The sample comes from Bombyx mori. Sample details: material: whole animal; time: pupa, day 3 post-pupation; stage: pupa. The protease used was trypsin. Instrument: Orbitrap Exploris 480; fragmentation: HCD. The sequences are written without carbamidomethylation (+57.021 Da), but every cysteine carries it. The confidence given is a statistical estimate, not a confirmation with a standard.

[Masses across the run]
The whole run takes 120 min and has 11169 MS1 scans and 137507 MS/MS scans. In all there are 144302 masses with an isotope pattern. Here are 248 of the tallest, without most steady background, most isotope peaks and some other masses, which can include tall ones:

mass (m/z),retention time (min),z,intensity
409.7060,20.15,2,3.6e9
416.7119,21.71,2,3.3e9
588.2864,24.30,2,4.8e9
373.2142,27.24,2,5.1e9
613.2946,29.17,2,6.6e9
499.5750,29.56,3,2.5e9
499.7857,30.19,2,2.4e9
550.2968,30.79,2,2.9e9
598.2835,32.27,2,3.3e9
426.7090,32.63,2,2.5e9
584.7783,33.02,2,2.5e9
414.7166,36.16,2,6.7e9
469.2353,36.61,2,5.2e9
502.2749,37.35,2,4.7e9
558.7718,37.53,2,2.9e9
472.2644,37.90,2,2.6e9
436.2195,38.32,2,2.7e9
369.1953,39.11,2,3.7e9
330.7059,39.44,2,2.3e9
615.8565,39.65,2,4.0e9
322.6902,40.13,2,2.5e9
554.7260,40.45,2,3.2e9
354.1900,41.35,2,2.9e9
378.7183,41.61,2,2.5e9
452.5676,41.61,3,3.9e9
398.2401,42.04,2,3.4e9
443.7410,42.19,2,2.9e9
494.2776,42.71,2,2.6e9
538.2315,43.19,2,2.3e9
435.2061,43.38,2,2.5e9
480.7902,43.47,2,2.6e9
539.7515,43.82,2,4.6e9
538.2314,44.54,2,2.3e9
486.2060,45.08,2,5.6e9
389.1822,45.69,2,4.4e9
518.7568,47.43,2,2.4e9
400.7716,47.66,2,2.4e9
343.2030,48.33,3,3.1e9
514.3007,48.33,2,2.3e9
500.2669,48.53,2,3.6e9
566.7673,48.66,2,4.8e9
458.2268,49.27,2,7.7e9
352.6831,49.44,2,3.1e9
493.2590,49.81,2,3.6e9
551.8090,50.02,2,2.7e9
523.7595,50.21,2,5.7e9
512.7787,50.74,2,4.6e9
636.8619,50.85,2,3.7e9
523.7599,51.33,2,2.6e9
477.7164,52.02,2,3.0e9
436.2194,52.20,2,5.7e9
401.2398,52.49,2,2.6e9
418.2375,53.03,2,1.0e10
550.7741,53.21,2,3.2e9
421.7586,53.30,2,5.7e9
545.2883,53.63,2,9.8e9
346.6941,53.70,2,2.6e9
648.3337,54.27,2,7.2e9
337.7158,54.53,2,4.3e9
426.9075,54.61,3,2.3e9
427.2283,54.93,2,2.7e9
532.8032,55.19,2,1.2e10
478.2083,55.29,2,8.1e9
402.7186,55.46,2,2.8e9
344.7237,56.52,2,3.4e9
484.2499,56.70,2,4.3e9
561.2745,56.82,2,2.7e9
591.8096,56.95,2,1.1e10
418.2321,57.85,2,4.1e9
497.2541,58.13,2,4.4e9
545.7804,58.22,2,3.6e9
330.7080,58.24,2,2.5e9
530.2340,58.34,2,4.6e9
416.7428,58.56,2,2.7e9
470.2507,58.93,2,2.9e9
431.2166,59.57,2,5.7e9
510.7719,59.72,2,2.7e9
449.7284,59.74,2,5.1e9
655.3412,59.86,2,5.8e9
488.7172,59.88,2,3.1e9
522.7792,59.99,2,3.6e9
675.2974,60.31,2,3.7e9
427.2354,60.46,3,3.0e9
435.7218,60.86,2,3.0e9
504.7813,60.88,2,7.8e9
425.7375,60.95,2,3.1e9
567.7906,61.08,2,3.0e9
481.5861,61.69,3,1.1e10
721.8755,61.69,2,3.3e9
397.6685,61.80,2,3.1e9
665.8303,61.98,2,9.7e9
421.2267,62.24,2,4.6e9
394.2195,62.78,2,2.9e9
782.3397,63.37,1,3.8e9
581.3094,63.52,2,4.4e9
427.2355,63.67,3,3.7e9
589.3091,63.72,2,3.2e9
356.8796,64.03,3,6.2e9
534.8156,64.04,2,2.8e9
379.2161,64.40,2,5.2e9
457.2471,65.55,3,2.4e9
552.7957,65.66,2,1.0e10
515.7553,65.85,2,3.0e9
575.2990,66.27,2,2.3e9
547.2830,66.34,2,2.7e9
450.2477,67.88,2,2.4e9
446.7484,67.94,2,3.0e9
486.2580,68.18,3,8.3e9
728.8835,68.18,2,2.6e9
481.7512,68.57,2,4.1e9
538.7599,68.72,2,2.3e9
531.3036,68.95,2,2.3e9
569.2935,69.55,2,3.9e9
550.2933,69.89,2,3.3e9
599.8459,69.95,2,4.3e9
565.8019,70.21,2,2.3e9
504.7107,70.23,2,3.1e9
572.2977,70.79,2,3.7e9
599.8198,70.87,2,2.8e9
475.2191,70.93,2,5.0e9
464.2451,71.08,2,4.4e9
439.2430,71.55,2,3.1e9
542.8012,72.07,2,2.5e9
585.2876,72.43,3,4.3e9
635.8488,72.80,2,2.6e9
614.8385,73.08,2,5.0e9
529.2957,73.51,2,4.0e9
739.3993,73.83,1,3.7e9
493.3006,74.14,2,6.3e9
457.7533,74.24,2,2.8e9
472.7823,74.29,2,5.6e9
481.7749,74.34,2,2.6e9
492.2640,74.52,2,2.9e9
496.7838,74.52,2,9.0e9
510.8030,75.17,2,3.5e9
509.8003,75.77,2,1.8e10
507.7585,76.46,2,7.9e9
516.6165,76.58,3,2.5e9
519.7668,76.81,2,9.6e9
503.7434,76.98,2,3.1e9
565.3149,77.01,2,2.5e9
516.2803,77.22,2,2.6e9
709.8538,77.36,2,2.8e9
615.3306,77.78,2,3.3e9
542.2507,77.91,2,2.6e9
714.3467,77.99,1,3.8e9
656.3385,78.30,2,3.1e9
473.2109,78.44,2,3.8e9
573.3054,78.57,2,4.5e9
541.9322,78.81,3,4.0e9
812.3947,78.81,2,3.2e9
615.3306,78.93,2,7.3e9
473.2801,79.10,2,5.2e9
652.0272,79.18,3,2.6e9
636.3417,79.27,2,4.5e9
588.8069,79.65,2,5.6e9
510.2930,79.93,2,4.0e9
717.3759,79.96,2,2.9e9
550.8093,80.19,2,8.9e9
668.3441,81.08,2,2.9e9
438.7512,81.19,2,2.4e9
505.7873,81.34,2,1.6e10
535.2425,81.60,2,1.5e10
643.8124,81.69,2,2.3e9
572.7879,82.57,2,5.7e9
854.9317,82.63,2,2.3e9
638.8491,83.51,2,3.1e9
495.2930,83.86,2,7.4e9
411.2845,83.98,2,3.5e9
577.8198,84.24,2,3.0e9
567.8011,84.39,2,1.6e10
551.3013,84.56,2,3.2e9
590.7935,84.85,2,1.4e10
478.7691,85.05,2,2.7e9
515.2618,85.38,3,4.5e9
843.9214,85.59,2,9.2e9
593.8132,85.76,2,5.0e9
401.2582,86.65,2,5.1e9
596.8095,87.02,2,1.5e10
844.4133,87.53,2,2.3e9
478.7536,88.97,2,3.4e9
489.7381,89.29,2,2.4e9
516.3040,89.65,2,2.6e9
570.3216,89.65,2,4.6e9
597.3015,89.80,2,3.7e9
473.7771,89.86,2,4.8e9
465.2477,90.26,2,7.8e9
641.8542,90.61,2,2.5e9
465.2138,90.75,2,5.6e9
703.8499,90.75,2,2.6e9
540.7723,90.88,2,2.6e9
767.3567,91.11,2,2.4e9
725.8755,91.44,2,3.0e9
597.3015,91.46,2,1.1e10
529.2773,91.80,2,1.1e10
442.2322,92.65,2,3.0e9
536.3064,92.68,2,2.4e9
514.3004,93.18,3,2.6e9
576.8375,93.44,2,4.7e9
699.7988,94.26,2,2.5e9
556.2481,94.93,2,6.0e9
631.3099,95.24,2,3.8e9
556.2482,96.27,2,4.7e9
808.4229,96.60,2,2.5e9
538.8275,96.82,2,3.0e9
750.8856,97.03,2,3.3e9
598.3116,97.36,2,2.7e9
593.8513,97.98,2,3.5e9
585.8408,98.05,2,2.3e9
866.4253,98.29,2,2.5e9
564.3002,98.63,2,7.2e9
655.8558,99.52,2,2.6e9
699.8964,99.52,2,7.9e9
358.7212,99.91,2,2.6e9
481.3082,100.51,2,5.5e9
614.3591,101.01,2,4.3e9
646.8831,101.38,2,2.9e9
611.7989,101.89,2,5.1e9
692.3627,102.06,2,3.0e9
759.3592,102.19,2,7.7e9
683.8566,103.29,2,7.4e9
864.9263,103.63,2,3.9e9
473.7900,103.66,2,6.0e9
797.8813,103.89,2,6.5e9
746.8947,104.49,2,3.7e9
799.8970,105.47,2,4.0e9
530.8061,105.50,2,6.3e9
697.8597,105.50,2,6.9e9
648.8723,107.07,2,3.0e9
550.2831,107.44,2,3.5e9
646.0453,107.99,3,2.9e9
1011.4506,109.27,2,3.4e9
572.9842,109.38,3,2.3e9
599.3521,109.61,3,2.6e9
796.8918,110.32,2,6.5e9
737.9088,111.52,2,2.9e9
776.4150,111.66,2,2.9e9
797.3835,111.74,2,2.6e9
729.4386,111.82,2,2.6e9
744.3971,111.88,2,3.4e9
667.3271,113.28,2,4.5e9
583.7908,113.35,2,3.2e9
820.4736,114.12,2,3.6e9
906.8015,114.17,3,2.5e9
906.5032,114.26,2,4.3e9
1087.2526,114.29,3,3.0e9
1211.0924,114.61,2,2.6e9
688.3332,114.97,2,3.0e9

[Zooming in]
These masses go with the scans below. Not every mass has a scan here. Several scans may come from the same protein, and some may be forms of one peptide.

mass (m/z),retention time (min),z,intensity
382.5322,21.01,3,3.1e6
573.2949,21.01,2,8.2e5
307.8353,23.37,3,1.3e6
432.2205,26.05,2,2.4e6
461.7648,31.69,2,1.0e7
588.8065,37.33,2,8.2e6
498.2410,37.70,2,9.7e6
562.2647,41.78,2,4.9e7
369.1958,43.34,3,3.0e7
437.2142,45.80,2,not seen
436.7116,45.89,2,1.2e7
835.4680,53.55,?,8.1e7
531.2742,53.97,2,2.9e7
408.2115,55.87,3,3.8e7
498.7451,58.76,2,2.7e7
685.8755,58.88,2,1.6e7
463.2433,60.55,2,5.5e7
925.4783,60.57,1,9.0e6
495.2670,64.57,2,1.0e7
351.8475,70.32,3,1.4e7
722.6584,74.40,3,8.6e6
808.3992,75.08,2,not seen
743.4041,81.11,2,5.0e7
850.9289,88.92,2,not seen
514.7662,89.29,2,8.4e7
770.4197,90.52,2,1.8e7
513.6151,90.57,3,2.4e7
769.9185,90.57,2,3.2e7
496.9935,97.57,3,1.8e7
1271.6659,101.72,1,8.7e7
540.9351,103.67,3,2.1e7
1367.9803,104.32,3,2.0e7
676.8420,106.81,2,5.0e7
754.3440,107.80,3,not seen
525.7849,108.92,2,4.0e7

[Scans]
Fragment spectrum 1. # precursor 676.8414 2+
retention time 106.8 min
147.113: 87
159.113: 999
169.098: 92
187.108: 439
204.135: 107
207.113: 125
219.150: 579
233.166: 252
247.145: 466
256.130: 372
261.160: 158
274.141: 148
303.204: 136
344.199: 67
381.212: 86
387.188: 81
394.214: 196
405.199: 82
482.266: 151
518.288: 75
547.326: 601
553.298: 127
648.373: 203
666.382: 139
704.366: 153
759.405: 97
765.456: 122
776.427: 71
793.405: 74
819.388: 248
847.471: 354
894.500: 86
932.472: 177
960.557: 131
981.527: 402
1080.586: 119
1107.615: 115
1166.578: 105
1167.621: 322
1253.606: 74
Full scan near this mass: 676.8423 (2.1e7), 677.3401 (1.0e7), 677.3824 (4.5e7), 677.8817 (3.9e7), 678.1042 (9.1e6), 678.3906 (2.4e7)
Possible sequences:
- VSSFIDWIEEK - firm
Ion assignments: 147.113 y1 | 159.113 a2 | 169.098 b2-H2O | 187.108 b2 | 256.130 b3-H2O | 274.141 b3 | 387.188 y3-H2O | 405.199 y3 | 518.288 y4 | 704.366 y5 | 819.388 y6 | 932.472 y7 | 1166.578 y9 | 1253.606 y10
Looks chimeric with: SVSVSEVLATFSK (2+, m/z 677.37): 381.212 y3 | 482.266 y4 | 553.298 y5 | 666.382 y6 | 765.456 y7 | 894.500 y8 | 981.527 y9 | 1167.621 y11

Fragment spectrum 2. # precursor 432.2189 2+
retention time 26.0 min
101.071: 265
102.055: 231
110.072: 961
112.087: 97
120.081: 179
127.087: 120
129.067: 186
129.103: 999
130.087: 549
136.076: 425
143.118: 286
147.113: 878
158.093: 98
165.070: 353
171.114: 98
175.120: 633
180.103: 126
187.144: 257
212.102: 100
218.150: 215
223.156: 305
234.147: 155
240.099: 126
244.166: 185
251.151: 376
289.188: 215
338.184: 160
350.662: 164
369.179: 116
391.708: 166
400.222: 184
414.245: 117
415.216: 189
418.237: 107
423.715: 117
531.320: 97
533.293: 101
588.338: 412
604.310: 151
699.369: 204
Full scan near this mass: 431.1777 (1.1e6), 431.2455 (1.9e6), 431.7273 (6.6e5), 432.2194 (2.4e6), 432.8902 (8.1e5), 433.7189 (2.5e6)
Possible sequences:
- M(+15.99)QGLEAAK - firm
Ion assignments: 101.071 imm. Q | 102.055 imm. E | 129.103 y1-H2O | 130.087 y1-NH3 | 147.113 y1 | 212.102 b2-CH4SO | 218.150 y2 | 289.188 y3 | 400.222 y4-H2O | 531.320 y5 | 588.338 y6 | 699.369 y7-NH3

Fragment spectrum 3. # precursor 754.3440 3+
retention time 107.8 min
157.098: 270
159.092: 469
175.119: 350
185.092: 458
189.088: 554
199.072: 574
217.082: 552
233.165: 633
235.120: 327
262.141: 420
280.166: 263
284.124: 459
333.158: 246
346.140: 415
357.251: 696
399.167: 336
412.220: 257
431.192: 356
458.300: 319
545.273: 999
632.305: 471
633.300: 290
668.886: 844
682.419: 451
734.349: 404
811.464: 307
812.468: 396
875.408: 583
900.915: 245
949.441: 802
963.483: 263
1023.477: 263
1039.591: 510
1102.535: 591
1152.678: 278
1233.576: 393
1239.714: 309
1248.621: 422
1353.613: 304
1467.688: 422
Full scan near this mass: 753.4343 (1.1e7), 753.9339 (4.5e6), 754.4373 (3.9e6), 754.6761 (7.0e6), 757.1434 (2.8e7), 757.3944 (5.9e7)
Possible sequences:
- DTFPGEFPHMGAVGWSPWDK - firm
Ion assignments: 157.098 int. VG | 159.092 imm. W | 185.092 int. SP | 189.088 a2 | 199.072 b2-H2O | 217.082 b2 | 235.120 int. PH | 262.141 y2 | 284.124 int. PGE | 346.140 b3-H2O | 399.167 int. PWD | 431.192 y3-NH3 | 545.273 y4 | 632.305 y5 | 633.300 y17(3+) | 734.349 y13(2+) | 875.408 y7 | 900.915 y16(2+) | 949.441 y17(2+) | 1102.535 y10 | 1233.576 y11 | 1353.613 y12-NH3 | 1467.688 y13

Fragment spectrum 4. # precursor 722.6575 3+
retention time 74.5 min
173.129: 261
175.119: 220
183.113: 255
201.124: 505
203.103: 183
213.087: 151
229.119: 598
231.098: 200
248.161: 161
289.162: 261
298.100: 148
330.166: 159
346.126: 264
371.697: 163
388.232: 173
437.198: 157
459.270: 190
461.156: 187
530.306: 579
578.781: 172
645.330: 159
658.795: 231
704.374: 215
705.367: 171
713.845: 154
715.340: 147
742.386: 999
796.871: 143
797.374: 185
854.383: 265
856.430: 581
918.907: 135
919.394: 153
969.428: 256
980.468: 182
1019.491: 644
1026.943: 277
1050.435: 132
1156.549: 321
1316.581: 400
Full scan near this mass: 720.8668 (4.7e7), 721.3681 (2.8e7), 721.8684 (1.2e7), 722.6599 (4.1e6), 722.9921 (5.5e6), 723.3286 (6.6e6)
Possible sequences:
- IDTEDYICHYNPDAAVGGR - firm
Ion assignments: 175.119 y1 | 201.124 a2 | 203.103 int. TE-CO | 213.087 int. PD | 229.119 b2 | 231.098 int. TE | 289.162 y3 | 298.100 int. CH | 330.166 b3 | 346.126 int. DTE | 371.697 y8(2+) | 388.232 y4 | 459.270 y5 | 461.156 int. DTED | 530.306 y6 | 578.781 y11(2+) | 645.330 y7 | 658.795 y12(2+) | 715.340 y13(2+) | 742.386 y8 | 796.871 y14(2+) | 797.374 y14(2+)+i | 854.383 y15(2+) | 856.430 y9 | 918.907 y16(2+) | 969.428 y17(2+) | 1019.491 y10 | 1026.943 y18(2+) | 1156.549 y11 | 1316.581 y12

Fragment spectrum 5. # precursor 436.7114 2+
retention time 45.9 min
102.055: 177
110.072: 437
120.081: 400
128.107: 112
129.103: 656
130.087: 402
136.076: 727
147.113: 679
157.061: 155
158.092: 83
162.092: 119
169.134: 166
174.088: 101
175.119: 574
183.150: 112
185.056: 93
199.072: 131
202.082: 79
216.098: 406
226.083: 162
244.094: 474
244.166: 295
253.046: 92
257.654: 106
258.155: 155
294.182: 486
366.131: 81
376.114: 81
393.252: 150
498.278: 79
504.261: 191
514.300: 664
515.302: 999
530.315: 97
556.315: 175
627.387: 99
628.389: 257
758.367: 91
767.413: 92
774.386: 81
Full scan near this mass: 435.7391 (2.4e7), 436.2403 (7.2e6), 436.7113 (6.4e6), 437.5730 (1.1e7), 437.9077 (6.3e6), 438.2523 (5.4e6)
Possible sequences:
- NSDYVFK - firm
Ion assignments: 120.081 imm. F | 129.103 y1-H2O | 130.087 y1-NH3 | 136.076 imm. Y | 147.113 y1 | 174.088 a2 | 185.056 b2-NH3 | 202.082 b2 | 294.182 y2 | 366.131 int. SDY | 393.252 y3 | 556.315 y4 | 758.367 y6

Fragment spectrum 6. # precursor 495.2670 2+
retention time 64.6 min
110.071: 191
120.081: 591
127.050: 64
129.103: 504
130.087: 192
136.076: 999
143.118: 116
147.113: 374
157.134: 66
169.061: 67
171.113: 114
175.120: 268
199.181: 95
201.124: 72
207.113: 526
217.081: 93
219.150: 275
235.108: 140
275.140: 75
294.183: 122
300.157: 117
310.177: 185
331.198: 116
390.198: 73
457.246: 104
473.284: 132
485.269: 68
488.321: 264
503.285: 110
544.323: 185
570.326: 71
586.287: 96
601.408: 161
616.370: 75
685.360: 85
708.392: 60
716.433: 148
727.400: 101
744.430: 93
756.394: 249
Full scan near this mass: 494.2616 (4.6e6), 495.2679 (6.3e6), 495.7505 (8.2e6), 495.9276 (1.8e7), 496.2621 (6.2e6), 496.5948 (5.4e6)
Possible sequences:
- GDTDISLIR - good
Ion assignments: 175.120 y1 | 488.321 y4 | 601.408 y5 | 716.433 y6
Looks chimeric with: AYAVEYFK (2+, m/z 495.75): 147.113 y1 | 235.108 b2 | 294.183 y2 | 457.246 y3 | 586.287 y4 | 685.360 y5 | 756.394 y6

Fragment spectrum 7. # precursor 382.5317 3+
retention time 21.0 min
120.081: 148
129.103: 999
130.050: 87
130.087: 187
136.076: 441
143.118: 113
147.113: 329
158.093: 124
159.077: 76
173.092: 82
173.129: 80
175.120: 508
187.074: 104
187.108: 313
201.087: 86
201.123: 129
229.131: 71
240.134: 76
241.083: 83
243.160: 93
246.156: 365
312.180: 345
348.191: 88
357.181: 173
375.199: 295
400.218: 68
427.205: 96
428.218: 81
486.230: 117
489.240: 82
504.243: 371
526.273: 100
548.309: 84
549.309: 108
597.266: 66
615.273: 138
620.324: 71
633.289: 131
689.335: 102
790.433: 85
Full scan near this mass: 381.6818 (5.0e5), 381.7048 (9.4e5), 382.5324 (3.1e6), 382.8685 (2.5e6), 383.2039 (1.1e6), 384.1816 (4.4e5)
Possible sequences:
- LKEAAEEEAR - firm
Ion assignments: 158.093 y1-NH3 | 175.120 y1 | 229.131 y2-NH3 | 246.156 y2 | 375.199 y3 | 400.218 int. KEAA | 486.230 y4-H2O | 504.243 y4 | 615.273 y5-H2O | 633.289 y5

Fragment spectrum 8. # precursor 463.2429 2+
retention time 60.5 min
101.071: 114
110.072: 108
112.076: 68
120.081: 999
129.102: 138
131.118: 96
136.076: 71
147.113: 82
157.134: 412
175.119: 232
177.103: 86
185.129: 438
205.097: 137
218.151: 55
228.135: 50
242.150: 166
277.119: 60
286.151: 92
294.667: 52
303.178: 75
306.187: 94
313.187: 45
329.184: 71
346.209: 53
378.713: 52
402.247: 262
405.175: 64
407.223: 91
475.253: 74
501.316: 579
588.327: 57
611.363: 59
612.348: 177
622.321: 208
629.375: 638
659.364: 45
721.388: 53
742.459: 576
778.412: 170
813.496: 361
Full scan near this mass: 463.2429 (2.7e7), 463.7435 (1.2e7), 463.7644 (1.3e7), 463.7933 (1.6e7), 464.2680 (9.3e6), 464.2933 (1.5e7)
Possible sequences:
- FGVFEQAK - firm
Ion assignments: 101.071 imm. Q | 120.081 imm. F | 129.102 y1-H2O | 147.113 y1 | 177.103 a2 | 205.097 b2 | 218.151 y2 | 329.184 y3-NH3 | 346.209 y3 | 405.175 int. FEQ | 475.253 y4 | 622.321 y5 | 721.388 y6 | 778.412 y7
Looks chimeric with: LALQVVQR (2+, m/z 463.79): 175.119 y1 | 185.129 b2 | 303.178 y2 | 402.247 y3 | 501.316 y4 | 629.375 y5 | 742.459 y6 | 813.496 y7

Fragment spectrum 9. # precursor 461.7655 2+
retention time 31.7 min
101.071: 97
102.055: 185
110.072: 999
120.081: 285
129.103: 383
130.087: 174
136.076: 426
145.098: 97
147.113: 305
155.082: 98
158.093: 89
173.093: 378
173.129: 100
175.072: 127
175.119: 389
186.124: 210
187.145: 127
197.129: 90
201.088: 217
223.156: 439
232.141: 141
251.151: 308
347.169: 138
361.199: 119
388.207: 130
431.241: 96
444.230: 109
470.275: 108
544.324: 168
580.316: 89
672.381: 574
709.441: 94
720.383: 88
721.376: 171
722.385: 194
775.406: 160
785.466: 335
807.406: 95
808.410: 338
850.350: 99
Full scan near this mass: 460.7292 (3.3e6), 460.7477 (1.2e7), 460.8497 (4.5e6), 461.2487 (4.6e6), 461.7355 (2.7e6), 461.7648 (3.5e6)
Possible sequences:
- HLQLAGGAR - firm
Ion assignments: 101.071 imm. Q | 110.072 imm. H | 158.093 y1-NH3 | 175.119 y1 | 223.156 a2 | 251.151 b2 | 361.199 b3-H2O | 431.241 y5 | 544.324 y6 | 672.381 y7 | 785.466 y8

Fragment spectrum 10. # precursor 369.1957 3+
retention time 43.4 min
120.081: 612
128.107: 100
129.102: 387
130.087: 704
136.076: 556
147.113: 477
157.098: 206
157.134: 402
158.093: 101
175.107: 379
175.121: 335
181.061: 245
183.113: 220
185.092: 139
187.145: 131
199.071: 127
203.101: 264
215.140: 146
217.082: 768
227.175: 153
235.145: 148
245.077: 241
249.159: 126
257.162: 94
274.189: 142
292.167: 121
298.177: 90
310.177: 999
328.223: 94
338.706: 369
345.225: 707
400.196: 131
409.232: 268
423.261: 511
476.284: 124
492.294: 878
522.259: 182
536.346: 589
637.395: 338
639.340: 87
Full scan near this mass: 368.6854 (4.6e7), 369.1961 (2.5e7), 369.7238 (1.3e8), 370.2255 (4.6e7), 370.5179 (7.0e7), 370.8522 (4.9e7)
Possible sequences:
- AIYVHPDYK - fair
Ion assignments: 129.102 y1-H2O | 130.087 y1-NH3 | 136.076 imm. Y | 147.113 y1 | 157.134 a2 | 292.167 y2-H2O | 310.177 y2 | 400.196 int. YVH | 522.259 y4

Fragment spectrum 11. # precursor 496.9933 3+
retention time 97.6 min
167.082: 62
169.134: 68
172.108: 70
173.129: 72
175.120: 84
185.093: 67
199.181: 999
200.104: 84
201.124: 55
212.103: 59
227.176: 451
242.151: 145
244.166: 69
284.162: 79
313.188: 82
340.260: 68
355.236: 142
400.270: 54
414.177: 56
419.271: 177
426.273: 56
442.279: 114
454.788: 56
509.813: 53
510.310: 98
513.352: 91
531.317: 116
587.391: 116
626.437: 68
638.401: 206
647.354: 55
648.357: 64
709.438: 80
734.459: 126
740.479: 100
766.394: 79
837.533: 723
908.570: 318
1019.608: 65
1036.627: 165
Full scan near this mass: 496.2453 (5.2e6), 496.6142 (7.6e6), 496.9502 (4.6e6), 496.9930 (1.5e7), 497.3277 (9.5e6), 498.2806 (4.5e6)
Possible sequences:
- IILLQAPNLLRPK - firm
Ion assignments: 172.108 int. QA-CO | 199.181 a2 | 200.104 int. QA | 212.103 int. PN | 227.176 b2 | 242.151 int. LQ | 244.166 y2 | 313.188 int. LQA | 340.260 b3 | 355.236 int. LLQ | 400.270 y3 | 419.271 y7(2+) | 426.273 int. LLQA | 454.788 y8(2+) | 510.310 y9-NH3(2+) | 513.352 y4 | 626.437 y5 | 740.479 y6 | 837.533 y7 | 908.570 y8 | 1019.608 y9-NH3 | 1036.627 y9

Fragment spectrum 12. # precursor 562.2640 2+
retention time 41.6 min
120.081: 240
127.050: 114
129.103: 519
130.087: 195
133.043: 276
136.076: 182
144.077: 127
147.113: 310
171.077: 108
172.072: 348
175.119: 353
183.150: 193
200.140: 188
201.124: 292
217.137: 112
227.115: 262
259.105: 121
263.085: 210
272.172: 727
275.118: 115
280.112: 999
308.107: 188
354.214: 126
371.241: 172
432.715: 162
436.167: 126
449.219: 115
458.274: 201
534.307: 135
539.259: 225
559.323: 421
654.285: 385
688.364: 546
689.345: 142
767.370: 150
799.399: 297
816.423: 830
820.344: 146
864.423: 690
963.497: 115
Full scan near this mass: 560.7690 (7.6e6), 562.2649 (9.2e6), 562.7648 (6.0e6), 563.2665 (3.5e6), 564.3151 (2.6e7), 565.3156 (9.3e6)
Possible sequences:
- CFQETSPVR - firm
Ion assignments: 120.081 imm. F | 133.043 a1 | 175.119 y1 | 280.112 a2 | 308.107 b2 | 354.214 y3-NH3 | 371.241 y3 | 436.167 b3 | 458.274 y4 | 559.323 y5 | 688.364 y6 | 799.399 y7-NH3 | 816.423 y7 | 963.497 y8
Looks chimeric with: NGSPIDYSGGR (2+, m/z 561.76): 172.072 b2 | 259.105 b3 | 539.259 y5 | 654.285 y6 | 767.370 y7 | 864.423 y8

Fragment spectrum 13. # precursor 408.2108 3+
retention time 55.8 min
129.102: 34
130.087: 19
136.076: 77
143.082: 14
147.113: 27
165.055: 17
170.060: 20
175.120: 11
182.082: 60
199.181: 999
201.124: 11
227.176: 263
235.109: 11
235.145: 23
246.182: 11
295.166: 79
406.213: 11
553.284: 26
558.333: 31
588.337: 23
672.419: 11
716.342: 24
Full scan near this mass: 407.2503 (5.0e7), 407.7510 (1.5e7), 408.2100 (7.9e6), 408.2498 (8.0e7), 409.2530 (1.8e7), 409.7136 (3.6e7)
Possible sequences: not identified

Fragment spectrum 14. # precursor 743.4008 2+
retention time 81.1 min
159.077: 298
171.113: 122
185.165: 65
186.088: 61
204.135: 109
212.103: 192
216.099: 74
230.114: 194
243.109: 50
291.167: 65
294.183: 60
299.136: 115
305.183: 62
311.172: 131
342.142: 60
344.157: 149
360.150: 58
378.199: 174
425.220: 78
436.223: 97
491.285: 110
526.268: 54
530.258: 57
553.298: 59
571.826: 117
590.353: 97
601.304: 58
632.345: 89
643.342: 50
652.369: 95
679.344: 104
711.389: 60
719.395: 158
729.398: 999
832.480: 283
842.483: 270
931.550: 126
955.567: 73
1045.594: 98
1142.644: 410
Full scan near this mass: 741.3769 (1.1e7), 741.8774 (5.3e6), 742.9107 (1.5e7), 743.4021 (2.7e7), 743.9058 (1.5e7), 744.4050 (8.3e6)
Possible sequences:
- TGANPNVIEVISSGK - firm
Ion assignments: 159.077 b2 | 186.088 int. AN | 204.135 y2 | 212.103 b3-H2O | 230.114 b3 | 243.109 int. GAN | 291.167 y3 | 311.172 int. PNV | 344.157 b4 | 378.199 y4 | 491.285 y5 | 553.298 int. PNVIE | 571.826 y11(2+) | 590.353 y6 | 652.369 int. PNVIEV | 719.395 y7 | 832.480 y8 | 931.550 y9 | 1045.594 y10 | 1142.644 y11
Looks chimeric with: VASGSQILPPVMTGK (2+, m/z 742.91): 171.113 b2 | 305.183 y3 | 436.223 y4 | 530.258 b6 | 632.345 y6 | 643.342 b7 | 729.398 y7 | 842.483 y8 | 955.567 y9

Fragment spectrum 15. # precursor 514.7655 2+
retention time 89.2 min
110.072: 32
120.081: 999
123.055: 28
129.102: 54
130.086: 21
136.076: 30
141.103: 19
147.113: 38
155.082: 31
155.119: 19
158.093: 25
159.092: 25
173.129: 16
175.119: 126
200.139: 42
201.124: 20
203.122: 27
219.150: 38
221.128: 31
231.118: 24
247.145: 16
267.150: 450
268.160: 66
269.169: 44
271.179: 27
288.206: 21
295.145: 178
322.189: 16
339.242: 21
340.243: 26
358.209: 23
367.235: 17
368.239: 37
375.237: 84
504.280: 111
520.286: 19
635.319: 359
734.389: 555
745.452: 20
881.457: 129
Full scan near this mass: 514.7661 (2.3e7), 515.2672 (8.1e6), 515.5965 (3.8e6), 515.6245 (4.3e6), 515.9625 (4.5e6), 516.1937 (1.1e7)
Possible sequences:
- FFVMESLR - firm
Ion assignments: 120.081 imm. F | 158.093 y1-NH3 | 173.129 int. SL-CO | 175.119 y1 | 201.124 int. SL | 203.122 int. VM-CO | 219.150 int. FV-CO | 231.118 int. VM | 247.145 int. FV | 267.150 a2 | 271.179 y2-NH3 | 288.206 y2 | 295.145 b2 | 358.209 y3-NH3 | 375.237 y3 | 504.280 y4 | 635.319 y5 | 734.389 y6 | 881.457 y7

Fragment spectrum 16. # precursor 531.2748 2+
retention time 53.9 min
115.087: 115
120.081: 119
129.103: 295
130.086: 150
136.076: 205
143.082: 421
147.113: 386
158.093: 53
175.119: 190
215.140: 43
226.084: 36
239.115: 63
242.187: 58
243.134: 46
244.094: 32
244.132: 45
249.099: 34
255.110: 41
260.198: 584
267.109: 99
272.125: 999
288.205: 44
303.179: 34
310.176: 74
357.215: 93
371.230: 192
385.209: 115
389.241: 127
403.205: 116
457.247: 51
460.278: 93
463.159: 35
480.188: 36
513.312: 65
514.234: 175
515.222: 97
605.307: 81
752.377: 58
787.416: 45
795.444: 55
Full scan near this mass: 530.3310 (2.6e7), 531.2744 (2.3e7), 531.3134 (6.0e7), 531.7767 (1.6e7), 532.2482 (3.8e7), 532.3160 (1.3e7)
Possible sequences:
- HEGPLAFYK - firm
Ion assignments: 120.081 imm. F | 129.103 y1-H2O | 130.086 y1-NH3 | 136.076 imm. Y | 147.113 y1 | 239.115 a2 | 249.099 b2-H2O | 267.109 b2 | 310.176 y2 | 457.247 y3 | 605.307 b6 | 752.377 b7 | 795.444 y7

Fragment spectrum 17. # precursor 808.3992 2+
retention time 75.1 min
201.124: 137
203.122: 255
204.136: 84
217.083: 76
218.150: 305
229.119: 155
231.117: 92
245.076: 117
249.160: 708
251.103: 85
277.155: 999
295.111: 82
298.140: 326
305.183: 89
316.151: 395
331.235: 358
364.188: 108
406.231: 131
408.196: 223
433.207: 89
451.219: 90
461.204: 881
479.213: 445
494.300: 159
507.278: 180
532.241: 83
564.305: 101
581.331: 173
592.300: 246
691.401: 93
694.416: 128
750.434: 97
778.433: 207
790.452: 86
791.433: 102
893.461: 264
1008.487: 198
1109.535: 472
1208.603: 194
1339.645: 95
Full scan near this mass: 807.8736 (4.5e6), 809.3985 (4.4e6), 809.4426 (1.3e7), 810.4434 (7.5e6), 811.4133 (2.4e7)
Possible sequences:
- LYMVTDN(+0.98)GTLTTTGK - firm
Ion assignments: 201.124 int. VT | 203.122 int. MV-CO | 204.136 y2 | 217.083 int. TD | 231.117 int. MV | 249.160 a2 | 277.155 b2 | 295.111 int. YM | 298.140 int. VTD-H2O | 305.183 y3 | 316.151 int. VTD | 406.231 y4 | 408.196 b3 | 507.278 y5 | 778.433 y8 | 893.461 y9 | 1008.487 y10 | 1208.603 y12 | 1339.645 y13

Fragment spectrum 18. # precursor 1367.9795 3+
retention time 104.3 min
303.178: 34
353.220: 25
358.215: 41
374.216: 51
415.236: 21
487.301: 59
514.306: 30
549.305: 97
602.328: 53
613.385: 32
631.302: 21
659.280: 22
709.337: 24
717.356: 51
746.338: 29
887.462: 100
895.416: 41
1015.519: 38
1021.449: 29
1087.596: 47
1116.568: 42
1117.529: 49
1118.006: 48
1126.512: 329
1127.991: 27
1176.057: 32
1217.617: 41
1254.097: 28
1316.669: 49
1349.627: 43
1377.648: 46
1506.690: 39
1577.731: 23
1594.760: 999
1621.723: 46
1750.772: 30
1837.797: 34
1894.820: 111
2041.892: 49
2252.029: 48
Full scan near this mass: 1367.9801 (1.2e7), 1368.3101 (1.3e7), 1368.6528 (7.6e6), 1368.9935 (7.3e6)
Possible sequences: unknown

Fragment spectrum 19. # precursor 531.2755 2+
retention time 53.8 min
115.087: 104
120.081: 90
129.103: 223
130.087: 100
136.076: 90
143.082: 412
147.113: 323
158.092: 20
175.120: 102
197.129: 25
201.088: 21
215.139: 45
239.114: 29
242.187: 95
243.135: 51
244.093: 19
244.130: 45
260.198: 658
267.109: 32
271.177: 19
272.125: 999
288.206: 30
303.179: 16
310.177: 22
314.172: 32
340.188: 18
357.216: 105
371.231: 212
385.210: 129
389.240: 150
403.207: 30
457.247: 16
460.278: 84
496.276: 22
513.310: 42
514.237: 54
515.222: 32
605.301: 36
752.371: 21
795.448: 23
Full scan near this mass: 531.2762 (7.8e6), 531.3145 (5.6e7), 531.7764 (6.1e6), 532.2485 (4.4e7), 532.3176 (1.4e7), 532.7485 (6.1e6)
Same precursor as scan 16 and at about the same time. Shared peaks include that scan's b2, b6, b7, y1, y2, y3 and y7.
Possible sequences:
- HEGPLAFYK - firm
Ion assignments: 120.081 imm. F | 129.103 y1-H2O | 130.087 y1-NH3 | 136.076 imm. Y | 147.113 y1 | 239.114 a2 | 267.109 b2 | 310.177 y2 | 457.247 y3 | 605.301 b6 | 752.371 b7 | 795.448 y7

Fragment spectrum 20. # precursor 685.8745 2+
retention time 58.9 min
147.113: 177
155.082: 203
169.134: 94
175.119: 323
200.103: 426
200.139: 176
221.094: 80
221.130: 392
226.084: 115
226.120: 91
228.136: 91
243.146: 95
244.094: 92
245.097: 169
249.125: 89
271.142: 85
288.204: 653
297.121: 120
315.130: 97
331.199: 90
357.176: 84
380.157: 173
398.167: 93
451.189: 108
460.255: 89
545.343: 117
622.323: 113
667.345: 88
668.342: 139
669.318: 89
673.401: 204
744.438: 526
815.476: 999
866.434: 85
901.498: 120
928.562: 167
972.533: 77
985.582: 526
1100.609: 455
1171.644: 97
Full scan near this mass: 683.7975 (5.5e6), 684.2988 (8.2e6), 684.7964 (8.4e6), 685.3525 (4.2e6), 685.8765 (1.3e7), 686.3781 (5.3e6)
Possible sequences:
- AGAADGLAAQTAVVR - firm
Ion assignments: 175.119 y1 | 200.103 b3 | 243.146 a4 | 244.094 int. ADG | 271.142 b4 | 315.130 int. GAAD | 357.176 int. ADGL | 545.343 y5 | 673.401 y6 | 744.438 y7 | 815.476 y8 | 928.562 y9 | 985.582 y10 | 1100.609 y11 | 1171.644 y12

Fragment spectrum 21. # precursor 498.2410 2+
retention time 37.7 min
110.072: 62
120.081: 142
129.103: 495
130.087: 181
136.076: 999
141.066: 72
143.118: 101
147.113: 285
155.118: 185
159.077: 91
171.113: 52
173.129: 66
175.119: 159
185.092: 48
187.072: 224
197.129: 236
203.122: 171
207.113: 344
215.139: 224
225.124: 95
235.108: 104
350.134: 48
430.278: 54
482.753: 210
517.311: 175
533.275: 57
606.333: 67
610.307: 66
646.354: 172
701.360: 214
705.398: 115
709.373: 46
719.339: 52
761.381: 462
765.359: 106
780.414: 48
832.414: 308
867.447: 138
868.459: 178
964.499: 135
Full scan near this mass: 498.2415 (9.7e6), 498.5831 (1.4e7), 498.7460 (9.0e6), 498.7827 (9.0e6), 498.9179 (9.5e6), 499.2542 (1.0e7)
Possible sequences:
- YADESAALR - good
Ion assignments: 136.076 imm. Y | 141.066 int. SA-H2O | 159.077 int. SA | 175.119 y1 | 187.072 int. AD | 207.113 a2 | 235.108 b2 | 350.134 b3 | 430.278 y4 | 517.311 y5 | 646.354 y6 | 761.381 y7 | 832.414 y8

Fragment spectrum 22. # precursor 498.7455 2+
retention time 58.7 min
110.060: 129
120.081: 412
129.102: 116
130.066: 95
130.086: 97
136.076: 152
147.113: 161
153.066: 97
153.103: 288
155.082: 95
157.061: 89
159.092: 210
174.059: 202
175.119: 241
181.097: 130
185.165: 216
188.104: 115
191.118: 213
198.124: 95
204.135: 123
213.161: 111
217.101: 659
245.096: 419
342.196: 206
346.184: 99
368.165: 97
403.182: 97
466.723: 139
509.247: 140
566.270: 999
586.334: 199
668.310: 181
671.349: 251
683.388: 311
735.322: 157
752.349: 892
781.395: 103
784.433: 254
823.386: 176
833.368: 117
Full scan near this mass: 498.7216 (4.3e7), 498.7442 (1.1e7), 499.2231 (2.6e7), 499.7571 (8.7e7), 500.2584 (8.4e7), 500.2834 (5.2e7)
Possible sequences:
- NTIDCFVK - good
Ion assignments: 120.081 imm. F | 129.102 y1-H2O | 130.086 y1-NH3 | 147.113 y1 | 188.104 a2 | 668.310 y5 | 781.395 y6

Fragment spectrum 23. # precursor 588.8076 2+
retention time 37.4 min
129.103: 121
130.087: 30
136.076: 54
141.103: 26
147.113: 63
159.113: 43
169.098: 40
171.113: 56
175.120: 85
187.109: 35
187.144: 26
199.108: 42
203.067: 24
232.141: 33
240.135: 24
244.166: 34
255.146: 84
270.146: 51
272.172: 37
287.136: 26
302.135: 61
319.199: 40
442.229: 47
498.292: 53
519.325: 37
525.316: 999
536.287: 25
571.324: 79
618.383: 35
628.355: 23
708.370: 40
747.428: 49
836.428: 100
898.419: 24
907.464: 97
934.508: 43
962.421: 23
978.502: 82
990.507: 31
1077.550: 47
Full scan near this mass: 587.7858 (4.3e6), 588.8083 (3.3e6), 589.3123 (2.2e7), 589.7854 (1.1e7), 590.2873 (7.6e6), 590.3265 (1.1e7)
Possible sequences:
- TPAAGAATPTYR - firm
Ion assignments: 136.076 imm. Y | 171.113 a2 | 175.120 y1 | 199.108 b2 | 240.135 int. PAA | 270.146 b3 | 536.287 y4 | 708.370 y6 | 836.428 y8 | 907.464 y9 | 978.502 y10

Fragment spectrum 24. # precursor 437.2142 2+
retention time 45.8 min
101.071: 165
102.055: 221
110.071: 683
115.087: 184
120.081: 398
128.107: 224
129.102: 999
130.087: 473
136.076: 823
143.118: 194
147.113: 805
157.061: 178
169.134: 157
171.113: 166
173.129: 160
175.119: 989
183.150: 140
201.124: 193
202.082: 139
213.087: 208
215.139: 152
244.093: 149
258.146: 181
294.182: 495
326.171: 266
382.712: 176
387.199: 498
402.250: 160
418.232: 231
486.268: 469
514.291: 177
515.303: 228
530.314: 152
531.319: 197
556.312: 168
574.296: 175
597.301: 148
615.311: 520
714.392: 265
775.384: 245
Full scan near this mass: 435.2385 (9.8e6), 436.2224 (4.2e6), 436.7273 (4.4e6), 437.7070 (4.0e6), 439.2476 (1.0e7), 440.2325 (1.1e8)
Possible sequences:
- NSDYVFK picked at isotope +1 - good
Ion assignments: 120.081 imm. F | 129.102 y1-H2O | 130.087 y1-NH3 | 136.076 imm. Y | 147.113 y1 | 202.082 b2 | 294.182 y2 | 556.312 y4

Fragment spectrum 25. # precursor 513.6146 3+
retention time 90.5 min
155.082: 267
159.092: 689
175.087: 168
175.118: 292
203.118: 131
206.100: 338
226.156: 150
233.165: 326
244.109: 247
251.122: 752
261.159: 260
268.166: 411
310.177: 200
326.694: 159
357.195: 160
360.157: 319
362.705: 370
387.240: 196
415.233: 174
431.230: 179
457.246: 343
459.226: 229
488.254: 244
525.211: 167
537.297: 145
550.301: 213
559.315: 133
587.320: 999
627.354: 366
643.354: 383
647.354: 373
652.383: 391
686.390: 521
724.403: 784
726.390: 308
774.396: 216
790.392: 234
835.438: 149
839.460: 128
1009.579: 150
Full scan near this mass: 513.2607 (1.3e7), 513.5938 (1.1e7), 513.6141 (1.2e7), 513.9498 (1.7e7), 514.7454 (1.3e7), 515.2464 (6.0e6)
Possible sequences:
- KPFDVVEPGLFYK - firm
Ion assignments: 226.156 b2 | 268.166 int. PGL | 310.177 y2 | 360.157 int. PFD | 362.705 y6(2+) | 415.233 int. PGLF | 457.246 y3 | 459.226 int. PFDV | 488.254 b4 | 587.320 b5 | 627.354 y5 | 686.390 b6 | 724.403 y6 | 835.438 y7-H2O

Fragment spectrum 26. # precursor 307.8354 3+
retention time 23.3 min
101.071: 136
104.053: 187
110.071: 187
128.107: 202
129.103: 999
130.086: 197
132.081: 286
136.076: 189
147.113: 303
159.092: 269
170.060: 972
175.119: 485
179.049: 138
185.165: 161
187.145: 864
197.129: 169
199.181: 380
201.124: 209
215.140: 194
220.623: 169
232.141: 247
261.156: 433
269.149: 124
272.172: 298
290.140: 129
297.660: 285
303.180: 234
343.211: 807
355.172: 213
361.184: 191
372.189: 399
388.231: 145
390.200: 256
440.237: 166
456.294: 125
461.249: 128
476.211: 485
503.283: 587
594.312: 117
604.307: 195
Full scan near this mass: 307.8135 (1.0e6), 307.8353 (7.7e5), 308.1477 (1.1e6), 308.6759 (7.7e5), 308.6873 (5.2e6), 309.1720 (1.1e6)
Possible sequences:
- VIDGPHAGR - firm
Ion assignments: 110.071 imm. H | 175.119 y1 | 185.165 a2 | 220.623 y4(2+) | 232.141 y2 | 269.149 y5(2+) | 297.660 y6(2+) | 303.180 y3 | 355.172 y7(2+) | 440.237 y4 | 461.249 precursor(2+) | 594.312 y6

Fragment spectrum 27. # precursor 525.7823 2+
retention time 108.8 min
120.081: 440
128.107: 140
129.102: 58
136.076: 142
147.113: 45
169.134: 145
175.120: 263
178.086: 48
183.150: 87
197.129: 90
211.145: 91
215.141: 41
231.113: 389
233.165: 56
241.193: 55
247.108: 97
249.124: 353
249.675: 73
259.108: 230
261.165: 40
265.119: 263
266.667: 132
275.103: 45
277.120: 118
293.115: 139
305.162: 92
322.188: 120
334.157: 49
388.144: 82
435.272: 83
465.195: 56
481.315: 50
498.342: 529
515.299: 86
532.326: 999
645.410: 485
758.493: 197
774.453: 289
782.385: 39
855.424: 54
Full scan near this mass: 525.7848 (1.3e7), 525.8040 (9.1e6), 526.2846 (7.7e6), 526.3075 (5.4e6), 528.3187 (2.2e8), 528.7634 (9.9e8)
Possible sequences:
- EFELPIFR - good
Ion assignments: 120.081 imm. F | 175.120 y1 | 183.150 int. LP-CO | 211.145 int. LP | 249.124 a2 | 259.108 b2-H2O | 266.667 y4(2+) | 277.120 b2 | 305.162 y2-NH3 | 322.188 y2 | 435.272 y3 | 515.299 y4-NH3 | 532.326 y4 | 645.410 y5 | 774.453 y6

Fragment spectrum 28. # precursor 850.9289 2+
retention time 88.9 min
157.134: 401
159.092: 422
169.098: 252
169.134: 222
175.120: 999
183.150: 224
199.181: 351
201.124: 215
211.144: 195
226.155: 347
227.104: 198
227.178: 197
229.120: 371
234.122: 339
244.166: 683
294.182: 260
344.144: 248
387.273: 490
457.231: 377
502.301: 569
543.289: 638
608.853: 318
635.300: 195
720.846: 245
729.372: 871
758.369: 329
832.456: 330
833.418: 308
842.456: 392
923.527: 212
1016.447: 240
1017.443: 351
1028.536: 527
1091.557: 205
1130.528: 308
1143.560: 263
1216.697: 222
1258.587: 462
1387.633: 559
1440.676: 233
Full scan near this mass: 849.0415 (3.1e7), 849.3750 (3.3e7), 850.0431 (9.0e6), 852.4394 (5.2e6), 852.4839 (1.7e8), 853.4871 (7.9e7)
Possible sequences:
- AIKEDDWIWGPVDR picked at isotope +1 - firm
Ion assignments: 157.134 a2 | 159.092 imm. W | 175.120 y1 | 543.289 y5 | 729.372 y6 | 758.369 y12(2+) | 842.456 y7 | 1028.536 y8 | 1143.560 y9 | 1258.587 y10 | 1387.633 y11

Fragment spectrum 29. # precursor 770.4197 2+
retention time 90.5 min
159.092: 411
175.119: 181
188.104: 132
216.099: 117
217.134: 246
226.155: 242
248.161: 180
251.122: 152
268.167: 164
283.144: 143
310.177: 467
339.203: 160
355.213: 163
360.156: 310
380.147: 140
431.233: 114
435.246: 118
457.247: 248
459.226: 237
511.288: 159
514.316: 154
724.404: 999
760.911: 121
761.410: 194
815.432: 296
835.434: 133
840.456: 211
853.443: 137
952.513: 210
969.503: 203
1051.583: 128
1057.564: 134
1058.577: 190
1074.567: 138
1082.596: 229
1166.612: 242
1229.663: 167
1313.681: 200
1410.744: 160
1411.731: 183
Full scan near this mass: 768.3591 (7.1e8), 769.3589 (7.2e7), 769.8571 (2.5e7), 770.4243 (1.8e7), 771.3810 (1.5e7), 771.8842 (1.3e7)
Possible sequences:
- KPFDVVEPGLFYK picked at isotope +1 - firm
Ion assignments: 226.155 b2 | 268.167 int. PGL | 310.177 y2 | 355.213 b3-H2O | 360.156 int. PFD | 457.247 y3 | 459.226 int. PFDV | 724.404 y6 | 760.911 precursor-H2O(2+) | 761.410 precursor-NH3(2+) | 815.432 b7 | 835.434 y7-H2O | 853.443 y7 | 952.513 y8 | 969.503 b9 | 1051.583 y9 | 1082.596 b10 | 1166.612 y10 | 1229.663 b11 | 1313.681 y11 | 1410.744 y12

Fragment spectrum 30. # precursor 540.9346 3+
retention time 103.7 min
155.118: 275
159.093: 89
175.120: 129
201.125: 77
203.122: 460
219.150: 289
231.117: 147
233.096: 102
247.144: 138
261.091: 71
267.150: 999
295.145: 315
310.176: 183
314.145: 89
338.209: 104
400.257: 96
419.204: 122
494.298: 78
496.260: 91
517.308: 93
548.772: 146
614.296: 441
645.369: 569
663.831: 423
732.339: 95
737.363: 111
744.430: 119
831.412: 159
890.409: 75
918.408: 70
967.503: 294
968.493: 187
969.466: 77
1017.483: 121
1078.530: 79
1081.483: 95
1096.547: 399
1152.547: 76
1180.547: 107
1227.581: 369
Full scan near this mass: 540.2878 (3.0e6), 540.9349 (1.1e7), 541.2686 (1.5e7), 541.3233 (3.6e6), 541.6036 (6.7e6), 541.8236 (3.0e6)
Against scan 15, this peptide measures about 592.27 Da heavier. The peaks in common include scan 15's b2. Moved by the same mass: scan 15's y3 to 967.503 (y7 here), y4 to 1096.547 (y8 here), y5 to 1227.581 (y9 here).
Possible sequences:
- FFVMESLRDWYK - firm
Ion assignments: 159.093 imm. W | 201.125 int. SL | 203.122 int. VM-CO | 219.150 int. FV-CO | 231.117 int. VM | 233.096 int. ME-CO | 247.144 int. FV | 261.091 int. ME | 267.150 a2 | 295.145 b2 | 310.176 y2 | 496.260 y3 | 548.772 y8(2+) | 614.296 y9(2+) | 663.831 y10(2+) | 737.363 y11(2+) | 967.503 y7 | 1078.530 y8-H2O | 1096.547 y8 | 1227.581 y9

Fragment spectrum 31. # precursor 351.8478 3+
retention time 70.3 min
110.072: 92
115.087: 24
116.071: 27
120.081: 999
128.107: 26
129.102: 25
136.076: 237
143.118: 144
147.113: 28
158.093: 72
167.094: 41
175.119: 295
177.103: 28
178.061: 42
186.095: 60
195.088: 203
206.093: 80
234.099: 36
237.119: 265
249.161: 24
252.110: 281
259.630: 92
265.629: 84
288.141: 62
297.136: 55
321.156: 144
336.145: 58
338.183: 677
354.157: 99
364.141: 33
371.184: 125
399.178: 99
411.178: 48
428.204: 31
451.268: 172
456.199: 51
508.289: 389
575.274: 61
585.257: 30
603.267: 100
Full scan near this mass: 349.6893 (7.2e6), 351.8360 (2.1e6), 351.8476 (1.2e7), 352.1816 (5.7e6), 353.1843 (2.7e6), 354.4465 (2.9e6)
Possible sequences:
- GHGFFGLYR - firm
Ion assignments: 110.072 imm. H | 120.081 imm. F | 136.076 imm. Y | 158.093 y1-NH3 | 167.094 a2 | 175.119 y1 | 195.088 b2 | 234.099 b3-H2O | 252.110 b3 | 321.156 y2-NH3 | 338.183 y2 | 371.184 a4 | 399.178 b4 | 451.268 y3 | 508.289 y4 | 575.274 a6 | 585.257 b6-H2O | 603.267 b6

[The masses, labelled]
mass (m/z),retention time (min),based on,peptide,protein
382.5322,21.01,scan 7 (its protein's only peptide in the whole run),LKEAAEEEAR,U1-type domain-containing protein (A0A8R2AKQ9) (rests on one peptide)
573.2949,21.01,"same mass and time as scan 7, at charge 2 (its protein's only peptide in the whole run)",LKEAAEEEAR,U1-type domain-containing protein (A0A8R2AKQ9) (rests on one peptide)
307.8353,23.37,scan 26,VIDGPHAGR,Transcription elongation factor SPT5 (A0A8R2RD82)
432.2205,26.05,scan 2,M(+15.99)QGLEAAK,Citrate transport protein (A0A8R1WFC9)
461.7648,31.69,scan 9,HLQLAGGAR,Transcription elongation factor SPT5 (A0A8R2RD82)
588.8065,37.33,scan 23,TPAAGAATPTYR,Transcription elongation factor SPT5 (A0A8R2RD82)
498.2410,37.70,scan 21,YADESAALR,Transcription elongation factor SPT5 (A0A8R2RD82)
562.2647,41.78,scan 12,CFQETSPVR,Uncharacterized protein (A0A8R2AX55)
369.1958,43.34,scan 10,AIYVHPDYK (uncertain),"Acrosin (A0A8R1WJ15), if the peptide is right"
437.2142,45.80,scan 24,NSDYVFK picked at isotope +1,Acrosin (A0A8R1WJ15)
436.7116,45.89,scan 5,NSDYVFK,Acrosin (A0A8R1WJ15)
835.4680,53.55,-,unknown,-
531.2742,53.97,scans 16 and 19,HEGPLAFYK,Citrate transport protein (A0A8R1WFC9)
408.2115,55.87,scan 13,unknown,-
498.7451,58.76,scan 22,NTIDCFVK,Citrate transport protein (A0A8R1WFC9)
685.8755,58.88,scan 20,AGAADGLAAQTAVVR,Transcription elongation factor SPT5 (A0A8R2RD82)
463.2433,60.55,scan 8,FGVFEQAK,Citrate transport protein (A0A8R1WFC9)
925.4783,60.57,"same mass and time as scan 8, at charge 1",FGVFEQAK,Citrate transport protein (A0A8R1WFC9)
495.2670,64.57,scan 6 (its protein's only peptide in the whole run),GDTDISLIR,Negative elongation factor D (A0A8R1WQ03) (rests on one peptide)
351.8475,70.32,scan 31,GHGFFGLYR,Citrate transport protein (A0A8R1WFC9)
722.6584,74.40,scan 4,IDTEDYICHYNPDAAVGGR,Acrosin (A0A8R1WJ15)
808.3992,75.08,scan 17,LYMVTDN(+0.98)GTLTTTGK,Citrate transport protein (A0A8R1WFC9)
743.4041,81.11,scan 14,TGANPNVIEVISSGK,Uncharacterized protein (A0A8R2AX55)
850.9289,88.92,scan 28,AIKEDDWIWGPVDR picked at isotope +1,Acrosin (A0A8R1WJ15)
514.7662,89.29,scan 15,FFVMESLR,Citrate transport protein (A0A8R1WFC9)
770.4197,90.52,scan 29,KPFDVVEPGLFYK picked at isotope +1,Serpin-10 (C0J8G0)
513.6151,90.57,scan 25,KPFDVVEPGLFYK,Serpin-10 (C0J8G0)
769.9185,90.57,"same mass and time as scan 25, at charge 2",KPFDVVEPGLFYK,Serpin-10 (C0J8G0)
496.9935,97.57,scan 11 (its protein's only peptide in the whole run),IILLQAPNLLRPK,Speckle targeted PIP5K1A-regulated poly(A) polymerase (A0A8R2ANJ8) (rests on one peptide)
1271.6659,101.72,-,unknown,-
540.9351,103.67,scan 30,FFVMESLRDWYK,Citrate transport protein (A0A8R1WFC9)
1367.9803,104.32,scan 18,unknown,-
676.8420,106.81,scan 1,VSSFIDWIEEK,Acrosin (A0A8R1WJ15)
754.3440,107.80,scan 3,DTFPGEFPHMGAVGWSPWDK,Acrosin (A0A8R1WJ15)
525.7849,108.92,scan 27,EFELPIFR,Acrosin (A0A8R1WJ15)

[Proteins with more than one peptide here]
- Scans 1, 3, 4, 5, 24, 27 and 28: 6 peptides of Acrosin (A0A8R1WJ15). These scans cover residues 37-50, 259-266, 289-334 and 553-563 of its 573 residues. Scan 10 may belong here too.
- Scans 2, 8, 15, 16, 17, 19, 22, 30 and 31: 8 peptides of Citrate transport protein (A0A8R1WFC9). These scans cover residues 85-93, 110-132, 207-218, 256-263, 266-273 and 277-285 of its 317 residues.
- Scans 9, 20, 21, 23 and 26: 5 peptides of Transcription elongation factor SPT5 (A0A8R2RD82). These scans cover residues 198-206, 660-668, 700-708, 828-839 and 951-965 of its 1045 residues.
- Scans 12 and 14: 2 peptides of Uncharacterized protein (101735763, A0A8R2AX55). These scans cover residues 49-63 and 131-139 of its 143 residues.